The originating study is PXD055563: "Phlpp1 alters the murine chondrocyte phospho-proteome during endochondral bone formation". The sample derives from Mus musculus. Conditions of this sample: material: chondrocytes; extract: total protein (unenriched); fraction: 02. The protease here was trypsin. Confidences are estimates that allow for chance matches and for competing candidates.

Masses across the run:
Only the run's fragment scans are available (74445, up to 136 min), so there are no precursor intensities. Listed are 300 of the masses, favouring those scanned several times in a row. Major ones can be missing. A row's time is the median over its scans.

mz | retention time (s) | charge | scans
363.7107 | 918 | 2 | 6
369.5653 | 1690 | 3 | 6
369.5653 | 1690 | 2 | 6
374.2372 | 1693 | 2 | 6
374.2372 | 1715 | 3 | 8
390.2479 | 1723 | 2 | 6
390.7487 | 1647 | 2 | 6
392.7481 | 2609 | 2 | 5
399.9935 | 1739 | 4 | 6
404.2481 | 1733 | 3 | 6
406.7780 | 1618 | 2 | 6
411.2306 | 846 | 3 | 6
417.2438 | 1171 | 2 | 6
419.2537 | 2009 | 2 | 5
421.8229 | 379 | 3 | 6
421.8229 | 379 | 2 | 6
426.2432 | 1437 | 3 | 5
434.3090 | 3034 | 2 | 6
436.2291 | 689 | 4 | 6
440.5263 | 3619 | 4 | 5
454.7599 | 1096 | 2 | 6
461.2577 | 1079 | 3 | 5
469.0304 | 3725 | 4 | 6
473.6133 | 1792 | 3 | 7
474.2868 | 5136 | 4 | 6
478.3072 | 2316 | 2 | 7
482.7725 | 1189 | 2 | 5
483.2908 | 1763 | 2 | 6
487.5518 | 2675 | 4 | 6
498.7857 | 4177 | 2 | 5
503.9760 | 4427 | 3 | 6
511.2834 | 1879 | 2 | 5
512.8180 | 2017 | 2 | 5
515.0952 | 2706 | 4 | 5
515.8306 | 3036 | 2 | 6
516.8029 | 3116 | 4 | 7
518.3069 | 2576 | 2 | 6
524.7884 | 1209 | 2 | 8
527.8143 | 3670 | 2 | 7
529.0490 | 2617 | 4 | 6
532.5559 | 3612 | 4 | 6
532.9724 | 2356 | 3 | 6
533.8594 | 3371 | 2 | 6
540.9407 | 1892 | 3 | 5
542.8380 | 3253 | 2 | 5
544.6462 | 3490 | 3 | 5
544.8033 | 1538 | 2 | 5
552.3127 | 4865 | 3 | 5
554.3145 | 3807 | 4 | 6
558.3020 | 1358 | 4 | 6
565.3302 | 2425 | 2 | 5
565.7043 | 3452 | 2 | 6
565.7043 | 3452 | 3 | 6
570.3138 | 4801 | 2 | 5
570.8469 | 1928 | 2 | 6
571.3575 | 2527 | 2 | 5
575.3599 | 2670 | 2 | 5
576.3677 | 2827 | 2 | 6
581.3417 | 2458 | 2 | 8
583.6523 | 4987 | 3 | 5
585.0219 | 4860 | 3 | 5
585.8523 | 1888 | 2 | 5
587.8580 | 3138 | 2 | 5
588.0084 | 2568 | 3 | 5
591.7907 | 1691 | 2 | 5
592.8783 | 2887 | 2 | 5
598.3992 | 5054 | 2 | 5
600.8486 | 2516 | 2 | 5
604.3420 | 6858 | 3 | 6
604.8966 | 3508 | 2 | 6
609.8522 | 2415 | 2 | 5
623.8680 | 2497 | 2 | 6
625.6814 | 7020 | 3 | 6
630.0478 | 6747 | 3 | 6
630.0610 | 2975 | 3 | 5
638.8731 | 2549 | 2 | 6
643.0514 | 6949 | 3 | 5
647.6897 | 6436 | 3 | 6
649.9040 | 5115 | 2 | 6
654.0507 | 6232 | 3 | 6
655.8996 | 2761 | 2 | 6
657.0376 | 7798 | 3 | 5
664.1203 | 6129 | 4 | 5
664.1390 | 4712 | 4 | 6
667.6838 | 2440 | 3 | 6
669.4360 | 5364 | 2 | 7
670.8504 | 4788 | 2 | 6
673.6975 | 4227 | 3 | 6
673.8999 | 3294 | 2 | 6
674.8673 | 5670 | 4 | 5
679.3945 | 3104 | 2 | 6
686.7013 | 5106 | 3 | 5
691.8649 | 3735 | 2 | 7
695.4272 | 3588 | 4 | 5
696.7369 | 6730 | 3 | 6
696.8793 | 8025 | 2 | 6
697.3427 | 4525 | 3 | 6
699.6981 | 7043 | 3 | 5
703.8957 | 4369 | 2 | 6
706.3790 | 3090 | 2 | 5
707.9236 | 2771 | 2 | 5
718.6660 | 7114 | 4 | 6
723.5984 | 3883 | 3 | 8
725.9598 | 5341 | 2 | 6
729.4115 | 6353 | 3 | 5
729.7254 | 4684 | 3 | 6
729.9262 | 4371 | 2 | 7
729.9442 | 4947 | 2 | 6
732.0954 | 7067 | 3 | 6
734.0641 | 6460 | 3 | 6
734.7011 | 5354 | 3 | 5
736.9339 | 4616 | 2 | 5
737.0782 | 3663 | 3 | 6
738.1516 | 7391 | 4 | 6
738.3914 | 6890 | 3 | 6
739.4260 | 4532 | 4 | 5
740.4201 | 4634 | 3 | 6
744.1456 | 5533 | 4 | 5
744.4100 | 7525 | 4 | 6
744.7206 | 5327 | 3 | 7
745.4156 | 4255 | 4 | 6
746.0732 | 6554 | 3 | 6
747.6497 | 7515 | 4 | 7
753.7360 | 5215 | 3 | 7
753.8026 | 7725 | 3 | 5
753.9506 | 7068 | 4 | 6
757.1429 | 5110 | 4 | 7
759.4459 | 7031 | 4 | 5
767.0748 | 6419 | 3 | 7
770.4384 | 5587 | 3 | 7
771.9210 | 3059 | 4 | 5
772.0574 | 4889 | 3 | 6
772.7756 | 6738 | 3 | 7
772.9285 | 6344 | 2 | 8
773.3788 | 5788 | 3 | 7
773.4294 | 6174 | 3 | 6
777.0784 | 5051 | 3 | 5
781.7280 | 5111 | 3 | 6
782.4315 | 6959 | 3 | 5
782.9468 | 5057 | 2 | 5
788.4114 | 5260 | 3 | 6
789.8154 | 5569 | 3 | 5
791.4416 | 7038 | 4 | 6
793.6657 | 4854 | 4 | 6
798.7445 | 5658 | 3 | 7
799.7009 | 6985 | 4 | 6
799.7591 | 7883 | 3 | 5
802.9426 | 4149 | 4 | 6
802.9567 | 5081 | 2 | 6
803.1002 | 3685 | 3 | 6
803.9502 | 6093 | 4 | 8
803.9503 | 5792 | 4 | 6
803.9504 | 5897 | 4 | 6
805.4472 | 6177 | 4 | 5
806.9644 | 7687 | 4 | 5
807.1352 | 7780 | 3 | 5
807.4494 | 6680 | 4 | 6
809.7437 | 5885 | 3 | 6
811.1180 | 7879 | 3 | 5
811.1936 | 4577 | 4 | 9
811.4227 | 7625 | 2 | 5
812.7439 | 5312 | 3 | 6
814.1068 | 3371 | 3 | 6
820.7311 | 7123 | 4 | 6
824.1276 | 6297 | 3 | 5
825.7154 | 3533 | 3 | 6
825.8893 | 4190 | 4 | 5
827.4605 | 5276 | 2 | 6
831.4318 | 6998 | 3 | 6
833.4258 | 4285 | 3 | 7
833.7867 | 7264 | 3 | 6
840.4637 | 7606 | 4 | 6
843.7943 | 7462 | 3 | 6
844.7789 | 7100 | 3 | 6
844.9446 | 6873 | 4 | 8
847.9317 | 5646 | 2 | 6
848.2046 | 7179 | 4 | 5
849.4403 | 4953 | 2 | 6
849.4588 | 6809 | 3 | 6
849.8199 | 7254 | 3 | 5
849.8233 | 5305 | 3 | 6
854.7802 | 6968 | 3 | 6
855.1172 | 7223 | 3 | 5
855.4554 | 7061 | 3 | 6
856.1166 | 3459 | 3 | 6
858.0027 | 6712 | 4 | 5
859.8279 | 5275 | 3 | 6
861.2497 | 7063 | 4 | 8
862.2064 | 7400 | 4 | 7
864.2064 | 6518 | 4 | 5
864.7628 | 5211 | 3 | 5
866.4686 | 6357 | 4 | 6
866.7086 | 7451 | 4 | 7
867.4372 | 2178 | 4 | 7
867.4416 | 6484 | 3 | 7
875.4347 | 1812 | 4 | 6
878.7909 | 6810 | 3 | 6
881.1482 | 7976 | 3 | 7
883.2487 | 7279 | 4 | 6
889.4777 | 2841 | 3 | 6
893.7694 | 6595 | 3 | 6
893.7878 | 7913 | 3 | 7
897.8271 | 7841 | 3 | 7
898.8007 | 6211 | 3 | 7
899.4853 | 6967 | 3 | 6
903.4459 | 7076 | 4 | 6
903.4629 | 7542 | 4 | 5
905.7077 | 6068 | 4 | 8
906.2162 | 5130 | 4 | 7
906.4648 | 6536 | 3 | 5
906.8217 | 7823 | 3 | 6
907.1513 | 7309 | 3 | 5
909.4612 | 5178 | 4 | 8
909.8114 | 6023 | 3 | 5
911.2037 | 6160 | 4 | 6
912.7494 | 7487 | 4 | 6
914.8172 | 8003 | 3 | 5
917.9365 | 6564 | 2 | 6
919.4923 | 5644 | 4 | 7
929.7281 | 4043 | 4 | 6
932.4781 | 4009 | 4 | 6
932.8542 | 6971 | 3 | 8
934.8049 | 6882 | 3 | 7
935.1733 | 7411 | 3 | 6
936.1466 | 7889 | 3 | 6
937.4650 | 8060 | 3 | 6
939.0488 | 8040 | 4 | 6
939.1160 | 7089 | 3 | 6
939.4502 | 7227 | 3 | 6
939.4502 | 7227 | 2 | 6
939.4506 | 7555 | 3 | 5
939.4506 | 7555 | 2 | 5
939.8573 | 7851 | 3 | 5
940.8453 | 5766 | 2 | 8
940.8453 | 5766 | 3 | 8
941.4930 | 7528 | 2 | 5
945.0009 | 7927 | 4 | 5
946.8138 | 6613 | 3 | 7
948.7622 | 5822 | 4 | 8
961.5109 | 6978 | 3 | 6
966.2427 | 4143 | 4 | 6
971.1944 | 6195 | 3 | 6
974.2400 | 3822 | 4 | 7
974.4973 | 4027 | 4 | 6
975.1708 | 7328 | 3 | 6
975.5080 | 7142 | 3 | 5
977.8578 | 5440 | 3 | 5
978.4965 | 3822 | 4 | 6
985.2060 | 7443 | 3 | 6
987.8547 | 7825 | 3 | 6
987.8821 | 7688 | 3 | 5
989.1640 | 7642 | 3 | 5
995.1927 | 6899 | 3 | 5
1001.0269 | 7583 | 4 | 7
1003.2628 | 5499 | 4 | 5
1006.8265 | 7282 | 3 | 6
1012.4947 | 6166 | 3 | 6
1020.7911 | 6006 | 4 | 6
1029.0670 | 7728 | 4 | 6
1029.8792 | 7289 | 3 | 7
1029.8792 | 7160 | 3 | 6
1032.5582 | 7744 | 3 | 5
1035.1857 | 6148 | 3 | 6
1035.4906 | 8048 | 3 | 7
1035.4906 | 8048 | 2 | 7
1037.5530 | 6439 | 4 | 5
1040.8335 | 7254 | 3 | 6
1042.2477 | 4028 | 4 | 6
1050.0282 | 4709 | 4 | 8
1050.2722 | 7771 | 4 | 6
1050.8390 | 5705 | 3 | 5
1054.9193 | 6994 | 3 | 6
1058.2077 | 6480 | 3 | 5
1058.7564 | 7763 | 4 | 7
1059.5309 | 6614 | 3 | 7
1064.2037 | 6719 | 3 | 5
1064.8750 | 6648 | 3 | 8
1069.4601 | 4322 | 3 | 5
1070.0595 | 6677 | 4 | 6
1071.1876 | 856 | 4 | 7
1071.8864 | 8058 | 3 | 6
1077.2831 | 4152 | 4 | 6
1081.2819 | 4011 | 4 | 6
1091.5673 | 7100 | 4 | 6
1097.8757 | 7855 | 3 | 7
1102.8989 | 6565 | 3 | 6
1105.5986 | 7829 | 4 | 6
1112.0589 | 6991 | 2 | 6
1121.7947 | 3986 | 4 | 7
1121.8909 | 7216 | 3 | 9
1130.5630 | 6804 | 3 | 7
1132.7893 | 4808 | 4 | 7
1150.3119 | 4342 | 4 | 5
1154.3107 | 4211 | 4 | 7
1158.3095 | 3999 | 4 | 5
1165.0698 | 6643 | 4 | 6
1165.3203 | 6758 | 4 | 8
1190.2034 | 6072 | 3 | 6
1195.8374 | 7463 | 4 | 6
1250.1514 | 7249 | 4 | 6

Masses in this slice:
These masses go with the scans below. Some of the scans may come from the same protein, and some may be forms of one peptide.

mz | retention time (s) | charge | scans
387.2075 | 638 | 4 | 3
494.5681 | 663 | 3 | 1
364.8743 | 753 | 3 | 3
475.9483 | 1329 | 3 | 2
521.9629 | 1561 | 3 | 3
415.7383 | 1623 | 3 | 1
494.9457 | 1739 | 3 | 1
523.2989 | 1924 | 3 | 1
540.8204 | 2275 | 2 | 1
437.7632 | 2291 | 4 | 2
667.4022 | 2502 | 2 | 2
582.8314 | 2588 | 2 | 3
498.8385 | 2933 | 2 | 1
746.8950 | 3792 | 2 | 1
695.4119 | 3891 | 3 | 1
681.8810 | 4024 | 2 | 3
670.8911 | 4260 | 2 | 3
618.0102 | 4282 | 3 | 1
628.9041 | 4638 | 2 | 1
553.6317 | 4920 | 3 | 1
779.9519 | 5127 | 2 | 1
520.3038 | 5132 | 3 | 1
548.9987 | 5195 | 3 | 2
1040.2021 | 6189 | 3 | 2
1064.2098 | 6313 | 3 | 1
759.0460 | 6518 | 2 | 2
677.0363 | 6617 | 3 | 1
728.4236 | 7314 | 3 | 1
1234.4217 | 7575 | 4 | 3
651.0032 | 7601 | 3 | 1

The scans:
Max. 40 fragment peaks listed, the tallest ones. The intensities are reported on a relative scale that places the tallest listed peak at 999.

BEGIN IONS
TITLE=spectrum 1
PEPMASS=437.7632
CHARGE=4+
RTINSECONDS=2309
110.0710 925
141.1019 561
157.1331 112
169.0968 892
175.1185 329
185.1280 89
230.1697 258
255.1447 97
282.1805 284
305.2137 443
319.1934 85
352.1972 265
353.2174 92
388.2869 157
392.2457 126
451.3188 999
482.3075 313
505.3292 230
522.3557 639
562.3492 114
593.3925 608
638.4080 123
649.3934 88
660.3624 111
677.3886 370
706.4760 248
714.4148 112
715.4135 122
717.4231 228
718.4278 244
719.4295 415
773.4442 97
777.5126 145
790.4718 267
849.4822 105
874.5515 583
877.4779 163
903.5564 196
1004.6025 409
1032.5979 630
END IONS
Fragment annotation:
451.3188,y1+ +K(tmtpro)
677.3886,b3+ +(tmtpro)-RSE
790.4718,b4+ +L
903.5564,b5+ +I
1032.5979,b6+ +E
562.3492,y2-NH3+
660.3624,b3-NH3+
773.4442,b4-NH3+
649.3934,a3+
1004.6025,a6+
110.0710,imm. H
305.2137,cleaved tag
Peptide call: (tmtpro)-RSELIEHQK(tmtpro) (0.98)
Source protein: Paternally-expressed gene 3 protein (Peg3, Q3URU2)

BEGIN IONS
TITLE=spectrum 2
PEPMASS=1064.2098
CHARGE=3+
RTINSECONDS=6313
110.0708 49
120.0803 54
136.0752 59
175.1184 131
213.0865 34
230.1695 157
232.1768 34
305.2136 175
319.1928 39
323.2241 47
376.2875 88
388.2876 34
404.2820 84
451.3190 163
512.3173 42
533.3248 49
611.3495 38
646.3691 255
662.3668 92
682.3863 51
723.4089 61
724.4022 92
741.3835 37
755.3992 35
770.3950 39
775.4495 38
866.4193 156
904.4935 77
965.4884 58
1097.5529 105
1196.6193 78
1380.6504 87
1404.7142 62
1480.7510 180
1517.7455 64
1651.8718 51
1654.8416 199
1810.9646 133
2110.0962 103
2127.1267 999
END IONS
Fragment annotation:
451.3190,y1+ +K(tmtpro)
611.3495,y2+ +C(cam)
682.3863,y3+ +A
1810.9646,y12+
404.2820,b1+ +(tmtpro)-V
533.3248,b2+ +E
662.3668,b3+ +E
775.4495,b4+ +L
904.4935,b5+ +E
1380.6504,b9+
376.2875,a1+
512.3173,internal-IRLE
136.0752,imm. Y
305.2136,cleaved tag
Peptide call: (tmtpro)-VEELEMTEDIRLEPDLYEAC(cam)K(tmtpro) (0.90)
Source protein: Golgi apparatus protein 1 (Glg1, Q61543)

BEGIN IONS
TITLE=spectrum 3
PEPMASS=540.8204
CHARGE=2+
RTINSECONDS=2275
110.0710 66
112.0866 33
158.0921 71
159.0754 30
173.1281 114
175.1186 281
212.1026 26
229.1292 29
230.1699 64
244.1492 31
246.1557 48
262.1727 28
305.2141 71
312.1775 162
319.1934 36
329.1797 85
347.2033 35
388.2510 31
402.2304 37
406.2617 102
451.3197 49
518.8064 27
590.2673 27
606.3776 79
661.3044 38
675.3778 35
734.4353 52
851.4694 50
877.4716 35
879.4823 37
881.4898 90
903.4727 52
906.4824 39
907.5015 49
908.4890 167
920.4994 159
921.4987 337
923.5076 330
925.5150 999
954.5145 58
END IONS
Fragment annotation:
175.1186,y1+ +R
246.1557,y2+ +A
347.2033,y3+ +T
675.3778,y7+
406.2617,b1+ +(tmtpro)-T
734.4353,b5+
158.0921,y1-NH3+
229.1292,y2-NH3+
112.0866,imm. R-NH3
305.2141,cleaved tag
Peptide call: (tmtpro)-TGAISTAR (0.65)
Source protein: Sulfite oxidase, mitochondrial (Suox, Q8R086), if the peptide is right

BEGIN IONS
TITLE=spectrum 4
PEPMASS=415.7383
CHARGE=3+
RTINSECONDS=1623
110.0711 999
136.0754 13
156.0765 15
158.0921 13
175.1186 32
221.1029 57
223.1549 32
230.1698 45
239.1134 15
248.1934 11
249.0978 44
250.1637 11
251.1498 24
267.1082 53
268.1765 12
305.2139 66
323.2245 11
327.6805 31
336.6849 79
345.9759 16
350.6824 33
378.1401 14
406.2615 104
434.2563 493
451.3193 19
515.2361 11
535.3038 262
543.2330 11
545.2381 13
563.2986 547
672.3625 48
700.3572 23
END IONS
Fragment annotation: nothing assigned
Peptide call: unassigned

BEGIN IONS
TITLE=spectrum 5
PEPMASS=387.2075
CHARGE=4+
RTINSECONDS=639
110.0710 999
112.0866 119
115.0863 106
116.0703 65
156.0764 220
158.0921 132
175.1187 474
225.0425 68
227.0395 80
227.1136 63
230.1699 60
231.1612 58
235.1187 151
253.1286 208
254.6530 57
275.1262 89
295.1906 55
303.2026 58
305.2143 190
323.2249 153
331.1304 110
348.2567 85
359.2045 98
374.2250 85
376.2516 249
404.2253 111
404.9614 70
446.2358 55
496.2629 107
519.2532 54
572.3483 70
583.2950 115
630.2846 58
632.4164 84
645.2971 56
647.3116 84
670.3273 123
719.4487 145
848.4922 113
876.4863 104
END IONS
Fragment annotation:
156.0764,y1+ +H
253.1286,y2+ +P
496.2629,y4+ +SR
583.2950,y5+ +S
670.3273,y6+ +S
231.1612,b1++ +(tmtpro)-R
295.1906,b2++ +Q
374.2250,b4++ +AS
876.4863,b5+ +E
235.1187,y2-H2O+
572.3483,b2-NH3+
632.4164,a3+
848.4922,a5+
110.0710,imm. H
112.0866,imm. R-NH3
305.2143,cleaved tag
Peptide call: (tmtpro)-RQASESSSRPH (0.99)
Source protein: Uridine-cytidine kinase 2 (Uck2, Q99PM9)

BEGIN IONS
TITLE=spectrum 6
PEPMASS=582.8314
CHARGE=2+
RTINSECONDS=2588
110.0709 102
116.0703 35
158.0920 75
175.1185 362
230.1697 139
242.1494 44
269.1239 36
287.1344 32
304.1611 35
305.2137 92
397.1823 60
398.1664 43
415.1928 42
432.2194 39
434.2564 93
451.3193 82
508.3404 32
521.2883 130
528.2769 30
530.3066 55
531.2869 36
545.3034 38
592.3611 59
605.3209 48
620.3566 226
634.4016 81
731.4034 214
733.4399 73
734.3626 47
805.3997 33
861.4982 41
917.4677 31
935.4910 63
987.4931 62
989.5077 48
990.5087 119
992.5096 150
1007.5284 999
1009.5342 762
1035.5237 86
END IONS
Fragment annotation:
175.1185,y1+ +R
304.1611,y2+ +E
432.2194,y3+ +Q
545.3034,y4+ +I
731.4034,y6+ +SV
434.2564,b1+ +(tmtpro)-E
521.2883,b2+ +S
620.3566,b3+ +V
733.4399,b4+ +I
861.4982,b5+ +Q
158.0920,y1-NH3+
287.1344,y2-NH3+
415.1928,y3-NH3+
528.2769,y4-NH3+
592.3611,a3+
305.2137,cleaved tag
Peptide call: (tmtpro)-ESVIQER (0.99)
Source protein: Paternally-expressed gene 3 protein (Peg3, Q3URU2) (or a close relative)

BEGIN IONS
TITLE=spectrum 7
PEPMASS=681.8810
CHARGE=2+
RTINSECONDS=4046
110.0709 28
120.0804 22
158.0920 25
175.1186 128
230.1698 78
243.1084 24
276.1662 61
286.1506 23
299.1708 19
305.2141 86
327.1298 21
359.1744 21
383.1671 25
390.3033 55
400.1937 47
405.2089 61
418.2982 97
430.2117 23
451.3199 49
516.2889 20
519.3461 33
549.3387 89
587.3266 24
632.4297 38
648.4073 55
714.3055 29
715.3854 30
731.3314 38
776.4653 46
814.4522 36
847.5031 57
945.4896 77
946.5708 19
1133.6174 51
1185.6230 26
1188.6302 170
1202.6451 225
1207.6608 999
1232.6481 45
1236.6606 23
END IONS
Fragment annotation:
175.1186,y1+ +R
276.1662,y2+ +T
405.2089,y3+ +E
731.3314,y6+ +PND
418.2982,b1+ +(tmtpro)-I
519.3461,b2+ +T
632.4297,b3+ +L
158.0920,y1-NH3+
714.3055,y6-NH3+
390.3033,a1+
327.1298,internal-PND
305.2141,cleaved tag
Peptide call: (tmtpro)-ITLPNDETR (0.99)
Source protein: Ubiquitin conjugation factor E4 B (Ube4b, Q9ES00)
Likely interfering peptide: (tmtpro)-LMVQAVNQR, charge 2, m/z 681.90; its peaks: y4+ 516.2889, b2+ 549.3387, y5+ 587.3266, b3+ 648.4073, y6+ 715.3854, b4+ 776.4653, y7+ 814.4522, b5+ 847.5031, y8+ 945.4896, b6+ 946.5708

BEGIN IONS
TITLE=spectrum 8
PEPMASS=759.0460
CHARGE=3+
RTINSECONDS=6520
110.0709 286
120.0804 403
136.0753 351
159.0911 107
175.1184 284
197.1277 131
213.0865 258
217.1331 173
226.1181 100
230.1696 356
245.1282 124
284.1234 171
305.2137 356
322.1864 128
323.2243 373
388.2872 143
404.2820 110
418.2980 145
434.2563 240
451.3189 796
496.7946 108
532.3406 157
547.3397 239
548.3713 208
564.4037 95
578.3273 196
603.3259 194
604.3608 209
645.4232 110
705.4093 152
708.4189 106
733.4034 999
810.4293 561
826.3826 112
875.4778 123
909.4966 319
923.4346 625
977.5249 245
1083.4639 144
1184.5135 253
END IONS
Fragment annotation:
175.1184,y1+ +R
322.1864,y2+ +F
226.1181,y3++ +E
826.3826,y6+ +NFN
923.4346,y7+ +P
1083.4639,y8+ +C(cam)
1184.5135,y9+ +T
434.2563,b1+ +(tmtpro)-E
547.3397,b2+ +L
604.3608,b3+ +G
733.4034,b4+ +E
977.5249,b6+ +PF
705.4093,a4+
284.1234,internal-GEP
120.0804,imm. F
305.2137,cleaved tag
Peptide call: (tmtpro)-ELGEPFLTC(cam)PNFNEFR with an M+1 precursor (0.99)
Source protein: Paternally-expressed gene 3 protein (Peg3, Q3URU2)

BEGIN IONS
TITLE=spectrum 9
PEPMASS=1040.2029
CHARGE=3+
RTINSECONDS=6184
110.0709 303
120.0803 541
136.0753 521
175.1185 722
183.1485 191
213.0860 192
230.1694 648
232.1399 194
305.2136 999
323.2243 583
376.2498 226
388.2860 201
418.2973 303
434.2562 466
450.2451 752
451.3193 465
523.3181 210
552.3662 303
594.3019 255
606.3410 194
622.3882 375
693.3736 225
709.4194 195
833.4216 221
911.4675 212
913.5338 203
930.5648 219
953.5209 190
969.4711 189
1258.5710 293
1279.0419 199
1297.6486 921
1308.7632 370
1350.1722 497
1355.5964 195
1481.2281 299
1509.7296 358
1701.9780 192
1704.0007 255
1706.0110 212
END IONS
Fragment annotation:
175.1185,y1+ +R
450.2451,y3+ +FQ
969.4711,y7+
1297.6486,y11+
1509.7296,y13+ +PD
833.4216,y14++ +R
1350.1722,y24++
594.3019,b3+ +(tmtpro)-DSS
693.3736,b4+ +V
953.5209,b6+ +FI
911.4675,b14++
120.0803,imm. F
136.0753,imm. Y
305.2136,cleaved tag
Peptide call: (tmtpro)-DSSVFILGNTDRPDASAVYLQDFQR (0.90)
Source protein: 1-phosphatidylinositol 4,5-bisphosphate phosphodiesterase gamma-2 (Plcg2, Q8CIH5)

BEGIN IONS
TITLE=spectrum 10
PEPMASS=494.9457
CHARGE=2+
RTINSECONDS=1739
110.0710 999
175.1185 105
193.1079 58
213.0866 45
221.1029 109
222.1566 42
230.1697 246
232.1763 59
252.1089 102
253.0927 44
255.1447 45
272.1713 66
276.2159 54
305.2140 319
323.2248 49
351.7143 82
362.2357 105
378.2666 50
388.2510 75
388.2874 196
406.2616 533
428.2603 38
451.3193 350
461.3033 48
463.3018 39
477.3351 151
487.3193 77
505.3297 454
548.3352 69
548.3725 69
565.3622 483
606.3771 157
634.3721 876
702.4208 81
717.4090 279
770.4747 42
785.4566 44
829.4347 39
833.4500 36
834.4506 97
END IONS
Fragment annotation: nothing assigned
Peptide call: unassigned

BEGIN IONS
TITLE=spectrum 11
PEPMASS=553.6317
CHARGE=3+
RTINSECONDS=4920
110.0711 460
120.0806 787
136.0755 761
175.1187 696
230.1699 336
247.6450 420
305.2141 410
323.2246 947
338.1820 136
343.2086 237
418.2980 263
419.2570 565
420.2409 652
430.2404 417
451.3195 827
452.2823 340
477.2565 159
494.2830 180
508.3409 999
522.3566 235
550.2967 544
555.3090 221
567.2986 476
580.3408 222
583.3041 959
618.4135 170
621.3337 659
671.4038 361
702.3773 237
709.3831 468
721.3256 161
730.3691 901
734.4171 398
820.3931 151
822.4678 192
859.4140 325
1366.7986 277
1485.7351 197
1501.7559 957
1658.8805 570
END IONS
Fragment annotation:
175.1187,y1+ +R
494.2830,y3+ +YR
247.6450,y3++
452.2823,b1+ +(tmtpro)-F
580.3408,b2+ +Q
709.3831,b3+ +E
822.4678,b4+ +L
477.2565,y3-NH3+
721.3256,y5-NH3+
820.3931,y6-NH3+
1658.8805,prec+
120.0806,imm. F
136.0755,imm. Y
305.2141,cleaved tag
Peptide call: (tmtpro)-FQELVEDYRR (0.99)
Source protein: Histone acetyltransferase type B catalytic subunit (Hat1, Q8BY71)

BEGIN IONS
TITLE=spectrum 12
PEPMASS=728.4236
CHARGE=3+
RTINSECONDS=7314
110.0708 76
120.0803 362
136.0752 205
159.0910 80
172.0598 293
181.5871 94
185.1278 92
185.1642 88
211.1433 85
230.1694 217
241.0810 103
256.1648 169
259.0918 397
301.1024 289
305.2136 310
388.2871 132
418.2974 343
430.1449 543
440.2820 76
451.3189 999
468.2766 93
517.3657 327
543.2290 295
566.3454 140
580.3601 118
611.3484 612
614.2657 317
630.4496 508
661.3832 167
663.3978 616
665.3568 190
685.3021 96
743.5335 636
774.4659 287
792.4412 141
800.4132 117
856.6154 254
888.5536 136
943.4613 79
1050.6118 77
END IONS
Fragment annotation:
451.3189,y1+ +K(tmtpro)
566.3454,y2+ +D
663.3978,y3+ +P
418.2974,b1+ +(tmtpro)-L
517.3657,b2+ +V
630.4496,b3+ +I
743.5335,b4+ +L
856.6154,b5+ +L
120.0803,imm. F
305.2136,cleaved tag
Peptide call: (tmtpro)-LVILLFNSDSNPDK(tmtpro) (0.98)
Source protein: Chondroitin sulfate synthase 1 (Chsy1, Q6ZQ11)

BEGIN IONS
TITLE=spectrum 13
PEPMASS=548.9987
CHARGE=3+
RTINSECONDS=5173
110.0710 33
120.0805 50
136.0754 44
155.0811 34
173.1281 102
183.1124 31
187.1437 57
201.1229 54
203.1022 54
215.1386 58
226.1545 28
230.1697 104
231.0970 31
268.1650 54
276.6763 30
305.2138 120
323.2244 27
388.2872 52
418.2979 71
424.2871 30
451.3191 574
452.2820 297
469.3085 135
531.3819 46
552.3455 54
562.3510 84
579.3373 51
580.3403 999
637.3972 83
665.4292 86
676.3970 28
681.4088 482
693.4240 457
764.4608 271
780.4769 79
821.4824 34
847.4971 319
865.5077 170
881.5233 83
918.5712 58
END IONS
Fragment annotation:
451.3191,y1+ +K(tmtpro)
681.4088,y3+ +TE
780.4769,y4+ +V
881.5233,y5+ +T
452.2820,b1+ +(tmtpro)-F
580.3403,b2+ +Q
693.4240,b3+ +I
764.4608,b4+ +A
865.5077,b5+ +T
562.3510,y2-H2O+
676.3970,b3-NH3+
847.4971,b5-H2O+
424.2871,a1+
552.3455,a2+
665.4292,a3+
173.1281,internal-TV-CO
183.1124,internal-TV-H2O
201.1229,internal-TV
203.1022,internal-TE-CO
231.0970,internal-TE
120.0805,imm. F
305.2138,cleaved tag
Peptide call: (tmtpro)-FQIATVTEK(tmtpro) (0.99)
Source protein: Proteasome subunit beta type-4 (Psmb4, P99026)

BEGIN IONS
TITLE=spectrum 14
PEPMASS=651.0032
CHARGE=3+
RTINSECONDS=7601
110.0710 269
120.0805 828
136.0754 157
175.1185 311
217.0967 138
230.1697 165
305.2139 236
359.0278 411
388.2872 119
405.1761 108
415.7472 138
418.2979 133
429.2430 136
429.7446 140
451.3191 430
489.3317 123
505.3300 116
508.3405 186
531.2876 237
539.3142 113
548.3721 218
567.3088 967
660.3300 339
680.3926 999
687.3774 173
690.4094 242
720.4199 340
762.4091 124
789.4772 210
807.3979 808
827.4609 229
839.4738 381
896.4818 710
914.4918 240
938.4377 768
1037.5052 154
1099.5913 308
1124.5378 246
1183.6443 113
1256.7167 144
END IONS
Fragment annotation:
175.1185,y1+ +R
531.2876,y4+ +QVE
660.3300,y5+ +E
807.3979,y6+ +F
938.4377,y7+ +M
1037.5052,y8+ +V
1124.5378,y9+ +S
567.3088,b2+ +(tmtpro)-DF
680.3926,b3+ +L
827.4609,b4+ +F
914.4918,b5+ +S
896.4818,b5-H2O+
539.3142,a2+
405.1761,internal-FEQ
120.0805,imm. F
305.2139,cleaved tag
Peptide call: (tmtpro)-DFLFSVMFEQVER (0.99)
Source protein: Calcium uptake protein 2, mitochondrial (Micu2, Q8CD10)

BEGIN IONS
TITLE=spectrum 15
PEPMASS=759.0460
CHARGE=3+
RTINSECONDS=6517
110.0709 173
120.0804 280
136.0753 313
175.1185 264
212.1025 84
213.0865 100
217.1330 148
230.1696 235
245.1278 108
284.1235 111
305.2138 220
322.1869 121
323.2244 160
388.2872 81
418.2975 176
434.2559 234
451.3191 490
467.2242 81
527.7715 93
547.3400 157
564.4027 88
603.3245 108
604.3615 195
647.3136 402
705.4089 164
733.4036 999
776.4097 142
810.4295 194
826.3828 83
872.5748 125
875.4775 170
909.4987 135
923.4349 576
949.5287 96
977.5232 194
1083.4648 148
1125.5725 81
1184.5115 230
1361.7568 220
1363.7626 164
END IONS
Fragment annotation:
175.1185,y1+ +R
322.1869,y2+ +F
826.3828,y6+
923.4349,y7+ +P
1083.4648,y8+ +C(cam)
1184.5115,y9+ +T
434.2559,b1+ +(tmtpro)-E
547.3400,b2+ +L
604.3615,b3+ +G
733.4036,b4+ +E
977.5232,b6+ +PF
705.4089,a4+
949.5287,a6+
212.1025,internal-PN
217.1330,internal-PF-CO
245.1278,internal-PF
284.1235,internal-GEP
120.0804,imm. F
305.2138,cleaved tag
Peptide call: (tmtpro)-ELGEPFLTC(cam)PNFNEFR with an M+1 precursor (0.99)
Source protein: Paternally-expressed gene 3 protein (Peg3, Q3URU2)

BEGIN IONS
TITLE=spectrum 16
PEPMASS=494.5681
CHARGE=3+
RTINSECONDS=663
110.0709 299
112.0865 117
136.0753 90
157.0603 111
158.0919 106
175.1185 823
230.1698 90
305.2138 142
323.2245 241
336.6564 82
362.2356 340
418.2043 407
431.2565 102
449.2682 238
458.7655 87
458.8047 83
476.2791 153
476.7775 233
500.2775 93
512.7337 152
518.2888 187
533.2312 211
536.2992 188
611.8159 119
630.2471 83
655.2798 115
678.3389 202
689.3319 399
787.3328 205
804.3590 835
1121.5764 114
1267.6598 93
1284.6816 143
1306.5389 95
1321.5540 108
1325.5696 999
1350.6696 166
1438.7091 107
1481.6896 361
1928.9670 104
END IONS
Fragment annotation:
175.1185,y1+ +R
418.2043,y3+ +NE
533.2312,y4+ +D
689.3319,y5+ +R
804.3590,y6+ +D
362.2356,b1+ +(tmtpro)-G
476.2791,b2+ +N
678.3389,b4+ +SD
158.0919,y1-NH3+
336.6564,y5-NH3++
787.3328,y6-NH3+
1481.6896,prec+
112.0865,imm. R-NH3
305.2138,cleaved tag
Peptide call: (tmtpro)-GNSDDRDNER (0.99)
Source protein: Paternally-expressed gene 3 protein (Peg3, Q3URU2)

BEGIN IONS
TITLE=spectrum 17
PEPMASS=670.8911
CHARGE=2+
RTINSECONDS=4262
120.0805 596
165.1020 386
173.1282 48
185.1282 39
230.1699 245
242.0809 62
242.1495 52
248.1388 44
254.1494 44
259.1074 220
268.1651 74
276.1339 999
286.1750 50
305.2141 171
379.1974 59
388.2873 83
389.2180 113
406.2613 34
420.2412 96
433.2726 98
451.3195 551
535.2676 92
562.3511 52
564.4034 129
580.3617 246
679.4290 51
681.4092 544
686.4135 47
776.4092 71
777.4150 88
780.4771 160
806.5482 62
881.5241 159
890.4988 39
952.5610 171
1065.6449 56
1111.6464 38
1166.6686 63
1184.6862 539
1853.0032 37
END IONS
Compared with scan 13, this peptide measures about 304.21 Da lighter. The peaks in common include that scan's y1+, y3+, y4+ and y5+. Moved by the same mass: that scan's b2+ to 276.1339, b3+ to 389.2180.
Fragment annotation:
451.3195,y1+ +K(tmtpro)
580.3617,y2+ +E
681.4092,y3+ +T
780.4771,y4+ +V
881.5241,y5+ +T
952.5610,y6+ +A
1065.6449,y7+ +I
276.1339,b2+ +FQ
389.2180,b3+ +I
562.3511,y2-H2O+
259.1074,b2-NH3+
248.1388,a2+
185.1282,internal-IA
242.1495,internal-QI
268.1651,internal-IAT-H2O
286.1750,internal-IAT
120.0805,imm. F
305.2141,cleaved tag
Peptide call: FQIATVTEK(tmtpro) (0.99)
Source protein: Proteasome subunit beta type-4 (Psmb4, P99026)

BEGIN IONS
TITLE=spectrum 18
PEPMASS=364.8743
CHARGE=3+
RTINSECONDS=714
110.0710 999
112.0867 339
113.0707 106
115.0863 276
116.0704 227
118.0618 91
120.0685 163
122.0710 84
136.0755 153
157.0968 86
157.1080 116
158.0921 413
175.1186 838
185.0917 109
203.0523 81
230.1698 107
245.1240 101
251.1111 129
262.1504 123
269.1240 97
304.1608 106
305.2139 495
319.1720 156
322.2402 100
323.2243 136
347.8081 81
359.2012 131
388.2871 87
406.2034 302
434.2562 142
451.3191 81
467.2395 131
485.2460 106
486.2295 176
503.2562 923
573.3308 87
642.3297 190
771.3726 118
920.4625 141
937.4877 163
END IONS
Fragment annotation:
175.1186,y1+ +R
262.1504,y2+ +S
319.1720,y3+ +G
406.2034,y4+ +S
503.2562,y5+ +P
434.2562,b1+ +(tmtpro)-E
157.1080,y1-H2O+
158.0921,y1-NH3+
245.1240,y2-NH3+
485.2460,y5-H2O+
486.2295,y5-NH3+
642.3297,y6-NH3+
573.3308,b2-NH3+
359.2012,prec-NH3+++
157.0968,internal-PS-CO
185.0917,internal-PS
112.0867,imm. R-NH3
305.2139,cleaved tag
Peptide call: (tmtpro)-ERPSGSR (0.98)
Source protein: Paternally-expressed gene 3 protein (Peg3, Q3URU2)

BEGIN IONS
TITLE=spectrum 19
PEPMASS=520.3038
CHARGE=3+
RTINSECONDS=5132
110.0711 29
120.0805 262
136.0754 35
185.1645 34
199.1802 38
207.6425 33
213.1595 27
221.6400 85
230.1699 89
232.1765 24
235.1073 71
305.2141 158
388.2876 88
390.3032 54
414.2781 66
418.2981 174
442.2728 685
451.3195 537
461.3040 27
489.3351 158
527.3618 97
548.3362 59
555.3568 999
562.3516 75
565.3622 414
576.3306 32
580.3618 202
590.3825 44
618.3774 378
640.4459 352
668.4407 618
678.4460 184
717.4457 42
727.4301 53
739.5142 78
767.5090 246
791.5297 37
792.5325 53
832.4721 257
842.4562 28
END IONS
Fragment annotation:
451.3195,y1+ +K(tmtpro)
580.3618,y2+ +E
727.4301,y3+ +F
842.4562,y4+ +D
418.2981,b1+ +(tmtpro)-I
489.3351,b2+ +A
618.3774,b3+ +E
717.4457,b4+ +V
832.4721,b5+ +D
562.3516,y2-H2O+
390.3032,a1+
590.3825,a3+
120.0805,imm. F
305.2141,cleaved tag
Peptide call: (tmtpro)-IAEVDFEK(tmtpro) (0.99)
Source protein: DnaJ homolog subfamily C member 7 (Dnajc7, Q9QYI3)

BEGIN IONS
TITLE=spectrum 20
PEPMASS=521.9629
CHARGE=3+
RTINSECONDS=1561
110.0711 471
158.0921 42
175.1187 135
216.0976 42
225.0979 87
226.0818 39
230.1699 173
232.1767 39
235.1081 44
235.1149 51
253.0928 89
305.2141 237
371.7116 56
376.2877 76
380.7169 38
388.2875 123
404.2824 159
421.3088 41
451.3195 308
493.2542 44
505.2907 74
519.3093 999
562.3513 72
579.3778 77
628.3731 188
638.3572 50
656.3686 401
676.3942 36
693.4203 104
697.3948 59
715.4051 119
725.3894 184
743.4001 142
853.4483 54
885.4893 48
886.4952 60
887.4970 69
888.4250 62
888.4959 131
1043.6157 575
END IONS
Fragment annotation:
451.3195,y1+ +K(tmtpro)
579.3778,y2+ +Q
693.4203,y3+ +N
404.2824,b1+ +(tmtpro)-V
519.3093,b2+ +D
656.3686,b3+ +H
743.4001,b4+ +S
493.2542,b6++ +QN
562.3513,y2-NH3+
676.3942,y3-NH3+
638.3572,b3-H2O+
725.3894,b4-H2O+
853.4483,b5-H2O+
376.2877,a1+
628.3731,a3+
715.4051,a4+
216.0976,internal-SQ
225.0979,internal-HS
253.0928,internal-DH
110.0711,imm. H
305.2141,cleaved tag
Peptide call: (tmtpro)-VDHSQNQK(tmtpro) (0.99)
Source protein: N-alpha-acetyltransferase 50 (Naa50, Q6PGB6)

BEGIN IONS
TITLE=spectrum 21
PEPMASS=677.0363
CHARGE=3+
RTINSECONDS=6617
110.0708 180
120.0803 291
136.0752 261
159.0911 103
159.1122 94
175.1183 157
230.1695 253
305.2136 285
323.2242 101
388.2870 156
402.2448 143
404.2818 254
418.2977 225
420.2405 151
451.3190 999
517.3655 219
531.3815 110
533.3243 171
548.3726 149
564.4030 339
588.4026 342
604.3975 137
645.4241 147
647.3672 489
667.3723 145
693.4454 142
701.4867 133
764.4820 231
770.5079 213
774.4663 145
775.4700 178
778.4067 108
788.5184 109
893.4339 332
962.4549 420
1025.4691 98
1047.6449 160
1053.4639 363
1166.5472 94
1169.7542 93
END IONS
Fragment annotation:
451.3190,y1+ +K(tmtpro)
564.4030,y2+ +I
693.4454,y3+ +E
764.4820,y4+ +A
420.2405,b1+ +(tmtpro)-D
533.3243,b2+ +L
647.3672,b3+ +N
778.4067,b4+ +M
893.4339,b5+ +D
1053.4639,b6+ +C(cam)
1166.5472,b7+ +I
1025.4691,a6+
305.2136,cleaved tag
Peptide call: (tmtpro)-DLNMDC(cam)IVAEIK(tmtpro) (0.99)

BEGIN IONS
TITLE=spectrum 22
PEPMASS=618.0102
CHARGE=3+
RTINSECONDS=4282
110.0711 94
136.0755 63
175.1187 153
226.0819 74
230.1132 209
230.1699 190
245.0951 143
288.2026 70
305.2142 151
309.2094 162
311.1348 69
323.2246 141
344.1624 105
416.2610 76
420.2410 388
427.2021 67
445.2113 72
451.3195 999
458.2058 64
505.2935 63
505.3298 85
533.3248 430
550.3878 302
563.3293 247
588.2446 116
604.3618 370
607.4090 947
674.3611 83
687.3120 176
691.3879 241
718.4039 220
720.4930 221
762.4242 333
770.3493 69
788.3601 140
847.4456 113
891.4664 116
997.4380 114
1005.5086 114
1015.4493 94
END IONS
Fragment annotation:
451.3195,y1+ +K(tmtpro)
550.3878,y2+ +V
607.4090,y3+ +G
720.4930,y4+ +L
230.1132,b2+ +TQ
588.2446,b5+ +NPM(ox)
687.3120,b6+ +V
788.3601,b7+ +T
770.3493,b7-H2O+
1015.4493,b10-H2O+
245.0951,internal-PM(ox)
344.1624,internal-PM(ox)V
445.2113,internal-PM(ox)VT
458.2058,internal-NPM(ox)V
305.2142,cleaved tag
Peptide call: TQNPM(ox)VTGTSVLGVK(tmtpro) (0.75); or TQNP(ox)MVTGTSVLGVK(tmtpro) (0.25)
The site of the modification is ambiguous.
Source protein: Proteasome subunit beta type-4 (Psmb4, P99026)

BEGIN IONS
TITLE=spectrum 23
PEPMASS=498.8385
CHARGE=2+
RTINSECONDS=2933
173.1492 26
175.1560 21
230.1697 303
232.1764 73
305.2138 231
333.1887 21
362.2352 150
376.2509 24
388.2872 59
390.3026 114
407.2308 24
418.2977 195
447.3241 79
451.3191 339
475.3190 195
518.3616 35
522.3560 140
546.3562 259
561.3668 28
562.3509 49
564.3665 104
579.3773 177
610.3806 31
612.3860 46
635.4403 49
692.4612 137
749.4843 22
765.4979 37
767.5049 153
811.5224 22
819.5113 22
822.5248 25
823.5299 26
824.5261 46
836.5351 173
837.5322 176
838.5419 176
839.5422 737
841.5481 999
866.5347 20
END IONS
Fragment annotation: nothing assigned
Peptide call: no peptide assigned

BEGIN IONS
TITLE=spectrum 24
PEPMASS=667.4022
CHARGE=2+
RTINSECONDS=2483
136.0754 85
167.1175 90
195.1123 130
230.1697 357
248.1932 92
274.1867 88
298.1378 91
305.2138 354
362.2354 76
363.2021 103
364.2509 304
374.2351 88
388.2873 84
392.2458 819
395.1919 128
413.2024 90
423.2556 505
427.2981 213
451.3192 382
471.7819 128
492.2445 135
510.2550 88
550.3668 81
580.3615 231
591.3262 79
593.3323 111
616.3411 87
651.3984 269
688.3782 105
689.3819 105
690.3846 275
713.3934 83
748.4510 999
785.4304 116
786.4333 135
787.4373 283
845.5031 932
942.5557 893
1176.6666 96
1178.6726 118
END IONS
Fragment annotation:
451.3192,y1+ +K(tmtpro)
580.3615,y2+ +E
651.3984,y3+ +A
748.4510,y4+ +P
845.5031,y5+ +P
423.2556,y5++
942.5557,y6+ +P
471.7819,y6++
392.2458,b1+ +(tmtpro)-S
364.2509,a1+
167.1175,internal-PP-CO
195.1123,internal-PP
298.1378,internal-PAE
363.2021,internal-PPPA
395.1919,internal-PPAE
492.2445,internal-PPPAE
305.2138,cleaved tag
Peptide call: (tmtpro)-SPPPAEK(tmtpro) (0.99)
Source protein: BAG family molecular chaperone regulator 3 (Bag3, Q9JLV1) (or a close relative)

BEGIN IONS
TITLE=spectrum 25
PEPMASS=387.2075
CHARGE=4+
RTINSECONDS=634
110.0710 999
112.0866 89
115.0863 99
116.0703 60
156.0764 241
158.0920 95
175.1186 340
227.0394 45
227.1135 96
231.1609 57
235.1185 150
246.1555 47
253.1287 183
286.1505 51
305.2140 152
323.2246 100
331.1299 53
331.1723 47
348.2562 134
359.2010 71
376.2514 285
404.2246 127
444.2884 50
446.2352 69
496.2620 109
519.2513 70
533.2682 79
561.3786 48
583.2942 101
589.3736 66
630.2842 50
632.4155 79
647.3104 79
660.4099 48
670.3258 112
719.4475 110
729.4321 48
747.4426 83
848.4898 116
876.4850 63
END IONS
The same precursor as scan 5 and at about the same time. The peaks in common include that scan's b1++, b5+, y1+, y2+, y4+, y5+ and y6+.
Fragment annotation:
156.0764,y1+ +H
253.1287,y2+ +P
496.2620,y4+ +SR
583.2942,y5+ +S
670.3258,y6+ +S
231.1609,b1++ +(tmtpro)-R
589.3736,b2+ +Q
660.4099,b3+ +A
747.4426,b4+ +S
876.4850,b5+ +E
235.1185,y2-H2O+
729.4321,b4-H2O+
561.3786,a2+
632.4155,a3+
719.4475,a4+
848.4898,a5+
331.1723,internal-SSR
110.0710,imm. H
112.0866,imm. R-NH3
305.2140,cleaved tag
Peptide call: (tmtpro)-RQASESSSRPH (0.99)
Source protein: Uridine-cytidine kinase 2 (Uck2, Q99PM9)

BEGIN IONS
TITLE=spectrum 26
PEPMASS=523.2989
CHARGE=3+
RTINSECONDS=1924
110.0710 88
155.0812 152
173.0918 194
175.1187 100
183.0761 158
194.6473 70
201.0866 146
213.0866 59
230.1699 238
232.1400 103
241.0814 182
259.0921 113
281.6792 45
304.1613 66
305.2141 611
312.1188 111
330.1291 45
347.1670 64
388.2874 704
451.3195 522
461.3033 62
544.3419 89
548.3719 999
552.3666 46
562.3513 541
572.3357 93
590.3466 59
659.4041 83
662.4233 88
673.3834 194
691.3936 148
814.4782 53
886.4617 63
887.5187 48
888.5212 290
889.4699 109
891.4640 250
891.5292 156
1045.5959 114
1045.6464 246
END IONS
Fragment annotation:
451.3195,y1+ +K(tmtpro)
548.3719,y2+ +P
201.0866,b2+ +EA
330.1291,b3+ +E
659.4041,y3-H2O+
183.0761,b2-H2O+
312.1188,b3-H2O+
173.0918,a2+
673.3834,internal-EEK(tmtpro)-H2O
691.3936,internal-EEK(tmtpro)
305.2141,cleaved tag
Peptide call: EAEEK(tmtpro)EPK(tmtpro) (0.99)
Source protein: Golgi apparatus protein 1 (Glg1, Q61543)

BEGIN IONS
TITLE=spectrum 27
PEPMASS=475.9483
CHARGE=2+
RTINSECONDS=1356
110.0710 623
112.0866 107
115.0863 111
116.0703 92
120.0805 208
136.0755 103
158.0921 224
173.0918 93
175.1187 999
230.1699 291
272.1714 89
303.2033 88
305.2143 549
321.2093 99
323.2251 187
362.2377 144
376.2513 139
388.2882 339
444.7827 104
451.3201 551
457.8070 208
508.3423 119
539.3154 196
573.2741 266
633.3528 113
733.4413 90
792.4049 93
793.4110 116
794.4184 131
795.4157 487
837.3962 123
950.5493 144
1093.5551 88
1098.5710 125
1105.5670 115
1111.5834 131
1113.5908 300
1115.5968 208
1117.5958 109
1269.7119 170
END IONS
Fragment annotation: nothing assigned
Peptide call: unassigned

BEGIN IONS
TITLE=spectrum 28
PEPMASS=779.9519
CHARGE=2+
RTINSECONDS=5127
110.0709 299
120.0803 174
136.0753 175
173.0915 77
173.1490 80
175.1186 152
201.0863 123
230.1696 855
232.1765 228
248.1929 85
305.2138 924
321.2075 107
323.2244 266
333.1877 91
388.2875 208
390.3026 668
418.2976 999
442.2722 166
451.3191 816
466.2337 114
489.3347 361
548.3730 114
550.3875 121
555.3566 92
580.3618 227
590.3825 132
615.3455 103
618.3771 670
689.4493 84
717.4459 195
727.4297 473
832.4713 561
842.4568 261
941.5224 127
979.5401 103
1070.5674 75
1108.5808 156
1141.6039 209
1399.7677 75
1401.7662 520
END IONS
Same neutral mass as scan 19, in a different charge state and at about the same time. The peaks in common include scan 19's b2+, b3+, b4+, b5+, y1+, y2+, y3+ and y4+.
Fragment annotation:
451.3191,y1+ +K(tmtpro)
580.3618,y2+ +E
727.4297,y3+ +F
842.4568,y4+ +D
941.5224,y5+ +V
1070.5674,y6+ +E
1141.6039,y7+ +A
418.2976,b1+ +(tmtpro)-I
489.3347,b2+ +A
618.3771,b3+ +E
717.4459,b4+ +V
832.4713,b5+ +D
979.5401,b6+ +F
1108.5808,b7+ +E
390.3026,a1+
590.3825,a3+
689.4493,a4+
173.0915,internal-AE-CO
201.0863,internal-AE
120.0803,imm. F
305.2138,cleaved tag
Peptide call: (tmtpro)-IAEVDFEK(tmtpro) (0.99)
Source protein: DnaJ homolog subfamily C member 7 (Dnajc7, Q9QYI3)

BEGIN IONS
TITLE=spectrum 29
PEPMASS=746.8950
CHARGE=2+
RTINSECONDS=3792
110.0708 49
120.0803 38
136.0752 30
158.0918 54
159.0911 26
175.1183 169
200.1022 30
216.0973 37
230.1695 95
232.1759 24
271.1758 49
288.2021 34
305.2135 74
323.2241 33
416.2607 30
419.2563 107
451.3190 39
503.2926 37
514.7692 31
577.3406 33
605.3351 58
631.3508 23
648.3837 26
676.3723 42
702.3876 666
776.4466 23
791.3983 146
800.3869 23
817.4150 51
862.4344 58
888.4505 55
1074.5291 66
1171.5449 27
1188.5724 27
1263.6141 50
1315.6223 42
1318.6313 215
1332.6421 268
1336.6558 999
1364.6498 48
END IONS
Fragment annotation:
175.1183,y1+ +R
288.2021,y2+ +L
416.2607,y3+ +Q
503.2926,y4+ +S
631.3508,y5+ +Q
702.3876,y6+ +A
817.4150,y7+ +D
888.4505,y8+ +A
1074.5291,y9+ +W
419.2563,b1+ +(tmtpro)-N
605.3351,b2+ +W
676.3723,b3+ +A
791.3983,b4+ +D
862.4344,b5+ +A
158.0918,y1-NH3+
271.1758,y2-NH3+
800.3869,y7-NH3+
577.3406,a2+
648.3837,a3+
200.1022,internal-AQ
216.0973,internal-QS
159.0911,imm. W
305.2135,cleaved tag
Peptide call: (tmtpro)-NWADAQSQLR (0.99)
Source protein: Protein transport protein Sec23B (Sec23b, Q9D662)

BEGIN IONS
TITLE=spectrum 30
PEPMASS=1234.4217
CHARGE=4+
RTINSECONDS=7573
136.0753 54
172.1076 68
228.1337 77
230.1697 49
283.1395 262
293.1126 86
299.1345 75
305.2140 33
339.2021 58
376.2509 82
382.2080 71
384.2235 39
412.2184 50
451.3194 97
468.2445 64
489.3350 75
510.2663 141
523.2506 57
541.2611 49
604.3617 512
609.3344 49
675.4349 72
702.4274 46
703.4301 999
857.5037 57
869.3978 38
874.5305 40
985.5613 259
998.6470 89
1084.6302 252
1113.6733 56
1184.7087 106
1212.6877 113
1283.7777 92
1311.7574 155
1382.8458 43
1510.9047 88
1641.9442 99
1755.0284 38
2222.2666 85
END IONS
Fragment annotation:
451.3194,y1+ +K(tmtpro)
998.6470,y3+ +K(tmtpro)D
1113.6733,y4+ +D
1184.7087,y5+ +A
1283.7777,y6+ +V
1382.8458,y7+ +V
1510.9047,y9+ +GA
1641.9442,y10+ +M
1755.0284,y11+ +I
2222.2666,y15+
376.2509,b1+ +(tmtpro)-A
489.3350,b2+ +I
604.3617,b3+ +D
703.4301,b4+ +V
857.5037,b6+ +PG
985.5613,b7+ +Q
1084.6302,b8+ +V
1212.6877,b9+ +Q
1311.7574,b10+ +V
675.4349,a4+
228.1337,internal-QV
283.1395,internal-PGQ
293.1126,internal-YE
299.1345,internal-PSN
339.2021,internal-LQP
382.2080,internal-VPGQ
412.2184,internal-PSNL
468.2445,internal-ELQP
510.2663,internal-PGQVQ
541.2611,internal-PSNLE
609.3344,internal-PGQVQV
136.0753,imm. Y
305.2140,cleaved tag
Peptide call: (tmtpro)-AIDVPGQVQVYELQPSNLEAEQPLQEIMGAVVADK(tmtpro)DK(tmtpro) (0.99)
Source protein: BAG family molecular chaperone regulator 3 (Bag3, Q9JLV1)

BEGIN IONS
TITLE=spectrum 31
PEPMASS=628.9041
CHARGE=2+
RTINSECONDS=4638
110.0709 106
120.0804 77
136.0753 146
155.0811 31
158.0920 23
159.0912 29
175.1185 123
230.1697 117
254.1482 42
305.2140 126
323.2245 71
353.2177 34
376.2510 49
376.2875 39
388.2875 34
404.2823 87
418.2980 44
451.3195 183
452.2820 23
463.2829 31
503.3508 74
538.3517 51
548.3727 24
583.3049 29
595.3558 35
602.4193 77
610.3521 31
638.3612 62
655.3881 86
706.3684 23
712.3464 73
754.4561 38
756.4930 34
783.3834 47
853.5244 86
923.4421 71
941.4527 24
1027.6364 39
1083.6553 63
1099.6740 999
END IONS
Fragment annotation:
175.1185,y1+ +R
655.3881,y7+
754.4561,y8+ +V
853.5244,y9+ +V
404.2823,b1+ +(tmtpro)-V
503.3508,b2+ +V
602.4193,b3+ +V
756.4930,b5+ +PG
158.0920,y1-NH3+
638.3612,y7-NH3+
376.2875,a1+
254.1482,internal-VPG
353.2177,internal-VVPG
305.2140,cleaved tag
Peptide call: (tmtpro)-VVVPGVVGAR (0.99)
Source protein: Sulfite oxidase, mitochondrial (Suox, Q8R086)

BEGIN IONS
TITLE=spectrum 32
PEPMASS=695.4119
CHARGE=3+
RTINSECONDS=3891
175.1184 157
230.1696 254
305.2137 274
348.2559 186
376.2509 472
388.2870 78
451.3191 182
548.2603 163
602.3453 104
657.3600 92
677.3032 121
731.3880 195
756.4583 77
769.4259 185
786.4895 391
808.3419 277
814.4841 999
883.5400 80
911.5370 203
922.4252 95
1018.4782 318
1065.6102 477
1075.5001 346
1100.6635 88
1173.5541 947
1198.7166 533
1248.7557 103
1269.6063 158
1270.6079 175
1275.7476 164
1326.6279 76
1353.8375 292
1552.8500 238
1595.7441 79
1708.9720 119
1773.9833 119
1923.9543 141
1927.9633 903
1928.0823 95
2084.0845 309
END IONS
Fragment annotation:
451.3191,y1+ +K(tmtpro)
1353.8375,y6+
1708.9720,y9+ +PEE
376.2509,b1+ +(tmtpro)-A
602.3453,b3+ +PE
731.3880,b4+ +E
348.2559,a1+
305.2137,cleaved tag
Peptide call: (tmtpro)-APEEPPK(tmtpro)EFK(tmtpro) (0.90)
Source protein: UPF0690 protein C1orf52 homolog (Q9CWU4)

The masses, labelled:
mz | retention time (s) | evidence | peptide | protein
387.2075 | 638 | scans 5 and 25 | (tmtpro)-RQASESSSRPH | Uck2
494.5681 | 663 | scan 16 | (tmtpro)-GNSDDRDNER | Peg3
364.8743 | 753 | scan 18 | (tmtpro)-ERPSGSR | Peg3
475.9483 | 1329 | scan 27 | unknown | -
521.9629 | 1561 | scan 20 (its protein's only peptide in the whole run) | (tmtpro)-VDHSQNQK(tmtpro) | Naa50 (rests on one peptide)
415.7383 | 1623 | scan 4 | unknown | -
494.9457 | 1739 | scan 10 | unknown | -
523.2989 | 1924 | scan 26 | EAEEK(tmtpro)EPK(tmtpro) | Glg1
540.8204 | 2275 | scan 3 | (tmtpro)-TGAISTAR (uncertain) | Suox, if the peptide is right
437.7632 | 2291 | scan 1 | (tmtpro)-RSELIEHQK(tmtpro) | Peg3
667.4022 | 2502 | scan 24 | (tmtpro)-SPPPAEK(tmtpro) | Bag3 (or a close relative)
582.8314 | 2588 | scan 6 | (tmtpro)-ESVIQER | Peg3 (or a close relative)
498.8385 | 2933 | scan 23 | unknown | -
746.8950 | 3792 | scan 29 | (tmtpro)-NWADAQSQLR | Sec23b
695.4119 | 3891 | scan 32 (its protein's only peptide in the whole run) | (tmtpro)-APEEPPK(tmtpro)EFK(tmtpro) | UPF0690 protein C1orf52 homolog (Q9CWU4) (rests on one peptide)
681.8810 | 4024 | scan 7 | (tmtpro)-ITLPNDETR | Ube4b
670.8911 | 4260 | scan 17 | FQIATVTEK(tmtpro) | Psmb4
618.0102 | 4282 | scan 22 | TQNPM(ox)VTGTSVLGVK(tmtpro) (site uncertain) | Psmb4
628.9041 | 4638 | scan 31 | (tmtpro)-VVVPGVVGAR | Suox
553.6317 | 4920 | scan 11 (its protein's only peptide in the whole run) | (tmtpro)-FQELVEDYRR | Hat1 (rests on one peptide)
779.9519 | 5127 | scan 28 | (tmtpro)-IAEVDFEK(tmtpro) | Dnajc7
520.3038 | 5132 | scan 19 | (tmtpro)-IAEVDFEK(tmtpro) | Dnajc7
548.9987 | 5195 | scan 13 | (tmtpro)-FQIATVTEK(tmtpro) | Psmb4
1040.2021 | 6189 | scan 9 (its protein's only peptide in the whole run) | (tmtpro)-DSSVFILGNTDRPDASAVYLQDFQR | Plcg2 (rests on one peptide)
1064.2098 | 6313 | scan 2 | (tmtpro)-VEELEMTEDIRLEPDLYEAC(cam)K(tmtpro) | Glg1
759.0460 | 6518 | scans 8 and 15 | (tmtpro)-ELGEPFLTC(cam)PNFNEFR with an M+1 precursor | Peg3
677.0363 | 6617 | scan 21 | (tmtpro)-DLNMDC(cam)IVAEIK(tmtpro) | -
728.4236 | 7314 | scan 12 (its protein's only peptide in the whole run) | (tmtpro)-LVILLFNSDSNPDK(tmtpro) | Chsy1 (rests on one peptide)
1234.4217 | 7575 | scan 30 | (tmtpro)-AIDVPGQVQVYELQPSNLEAEQPLQEIMGAVVADK(tmtpro)DK(tmtpro) | Bag3
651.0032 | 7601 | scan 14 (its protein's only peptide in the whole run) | (tmtpro)-DFLFSVMFEQVER | Micu2 (rests on one peptide)

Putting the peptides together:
- Scans 1, 6, 8, 15, 16 and 18: 5 peptides of Paternally-expressed gene 3 protein (Peg3, Q3URU2). These scans cover residues 234-240, 461-470, 496-511, 862-870 and 875-881 of its 1571 residues. 1 of the peptides could also come from a close relative.
- Scans 2 and 26: 2 peptides of Golgi apparatus protein 1 (Glg1, Q61543). These scans cover residues 273-280 and 803-823 of its 1175 residues.
- Scans 13, 17 and 22: 2 peptides of Proteasome subunit beta type-4 (Psmb4, P99026). These scans cover residues 46-60 and 232-240 of its 264 residues.
- Scans 24 and 30: 2 peptides of BAG family molecular chaperone regulator 3 (Bag3, Q9JLV1). These scans cover residues 360-366 and 503-539 of its 577 residues. 1 of the peptides could also come from a close relative.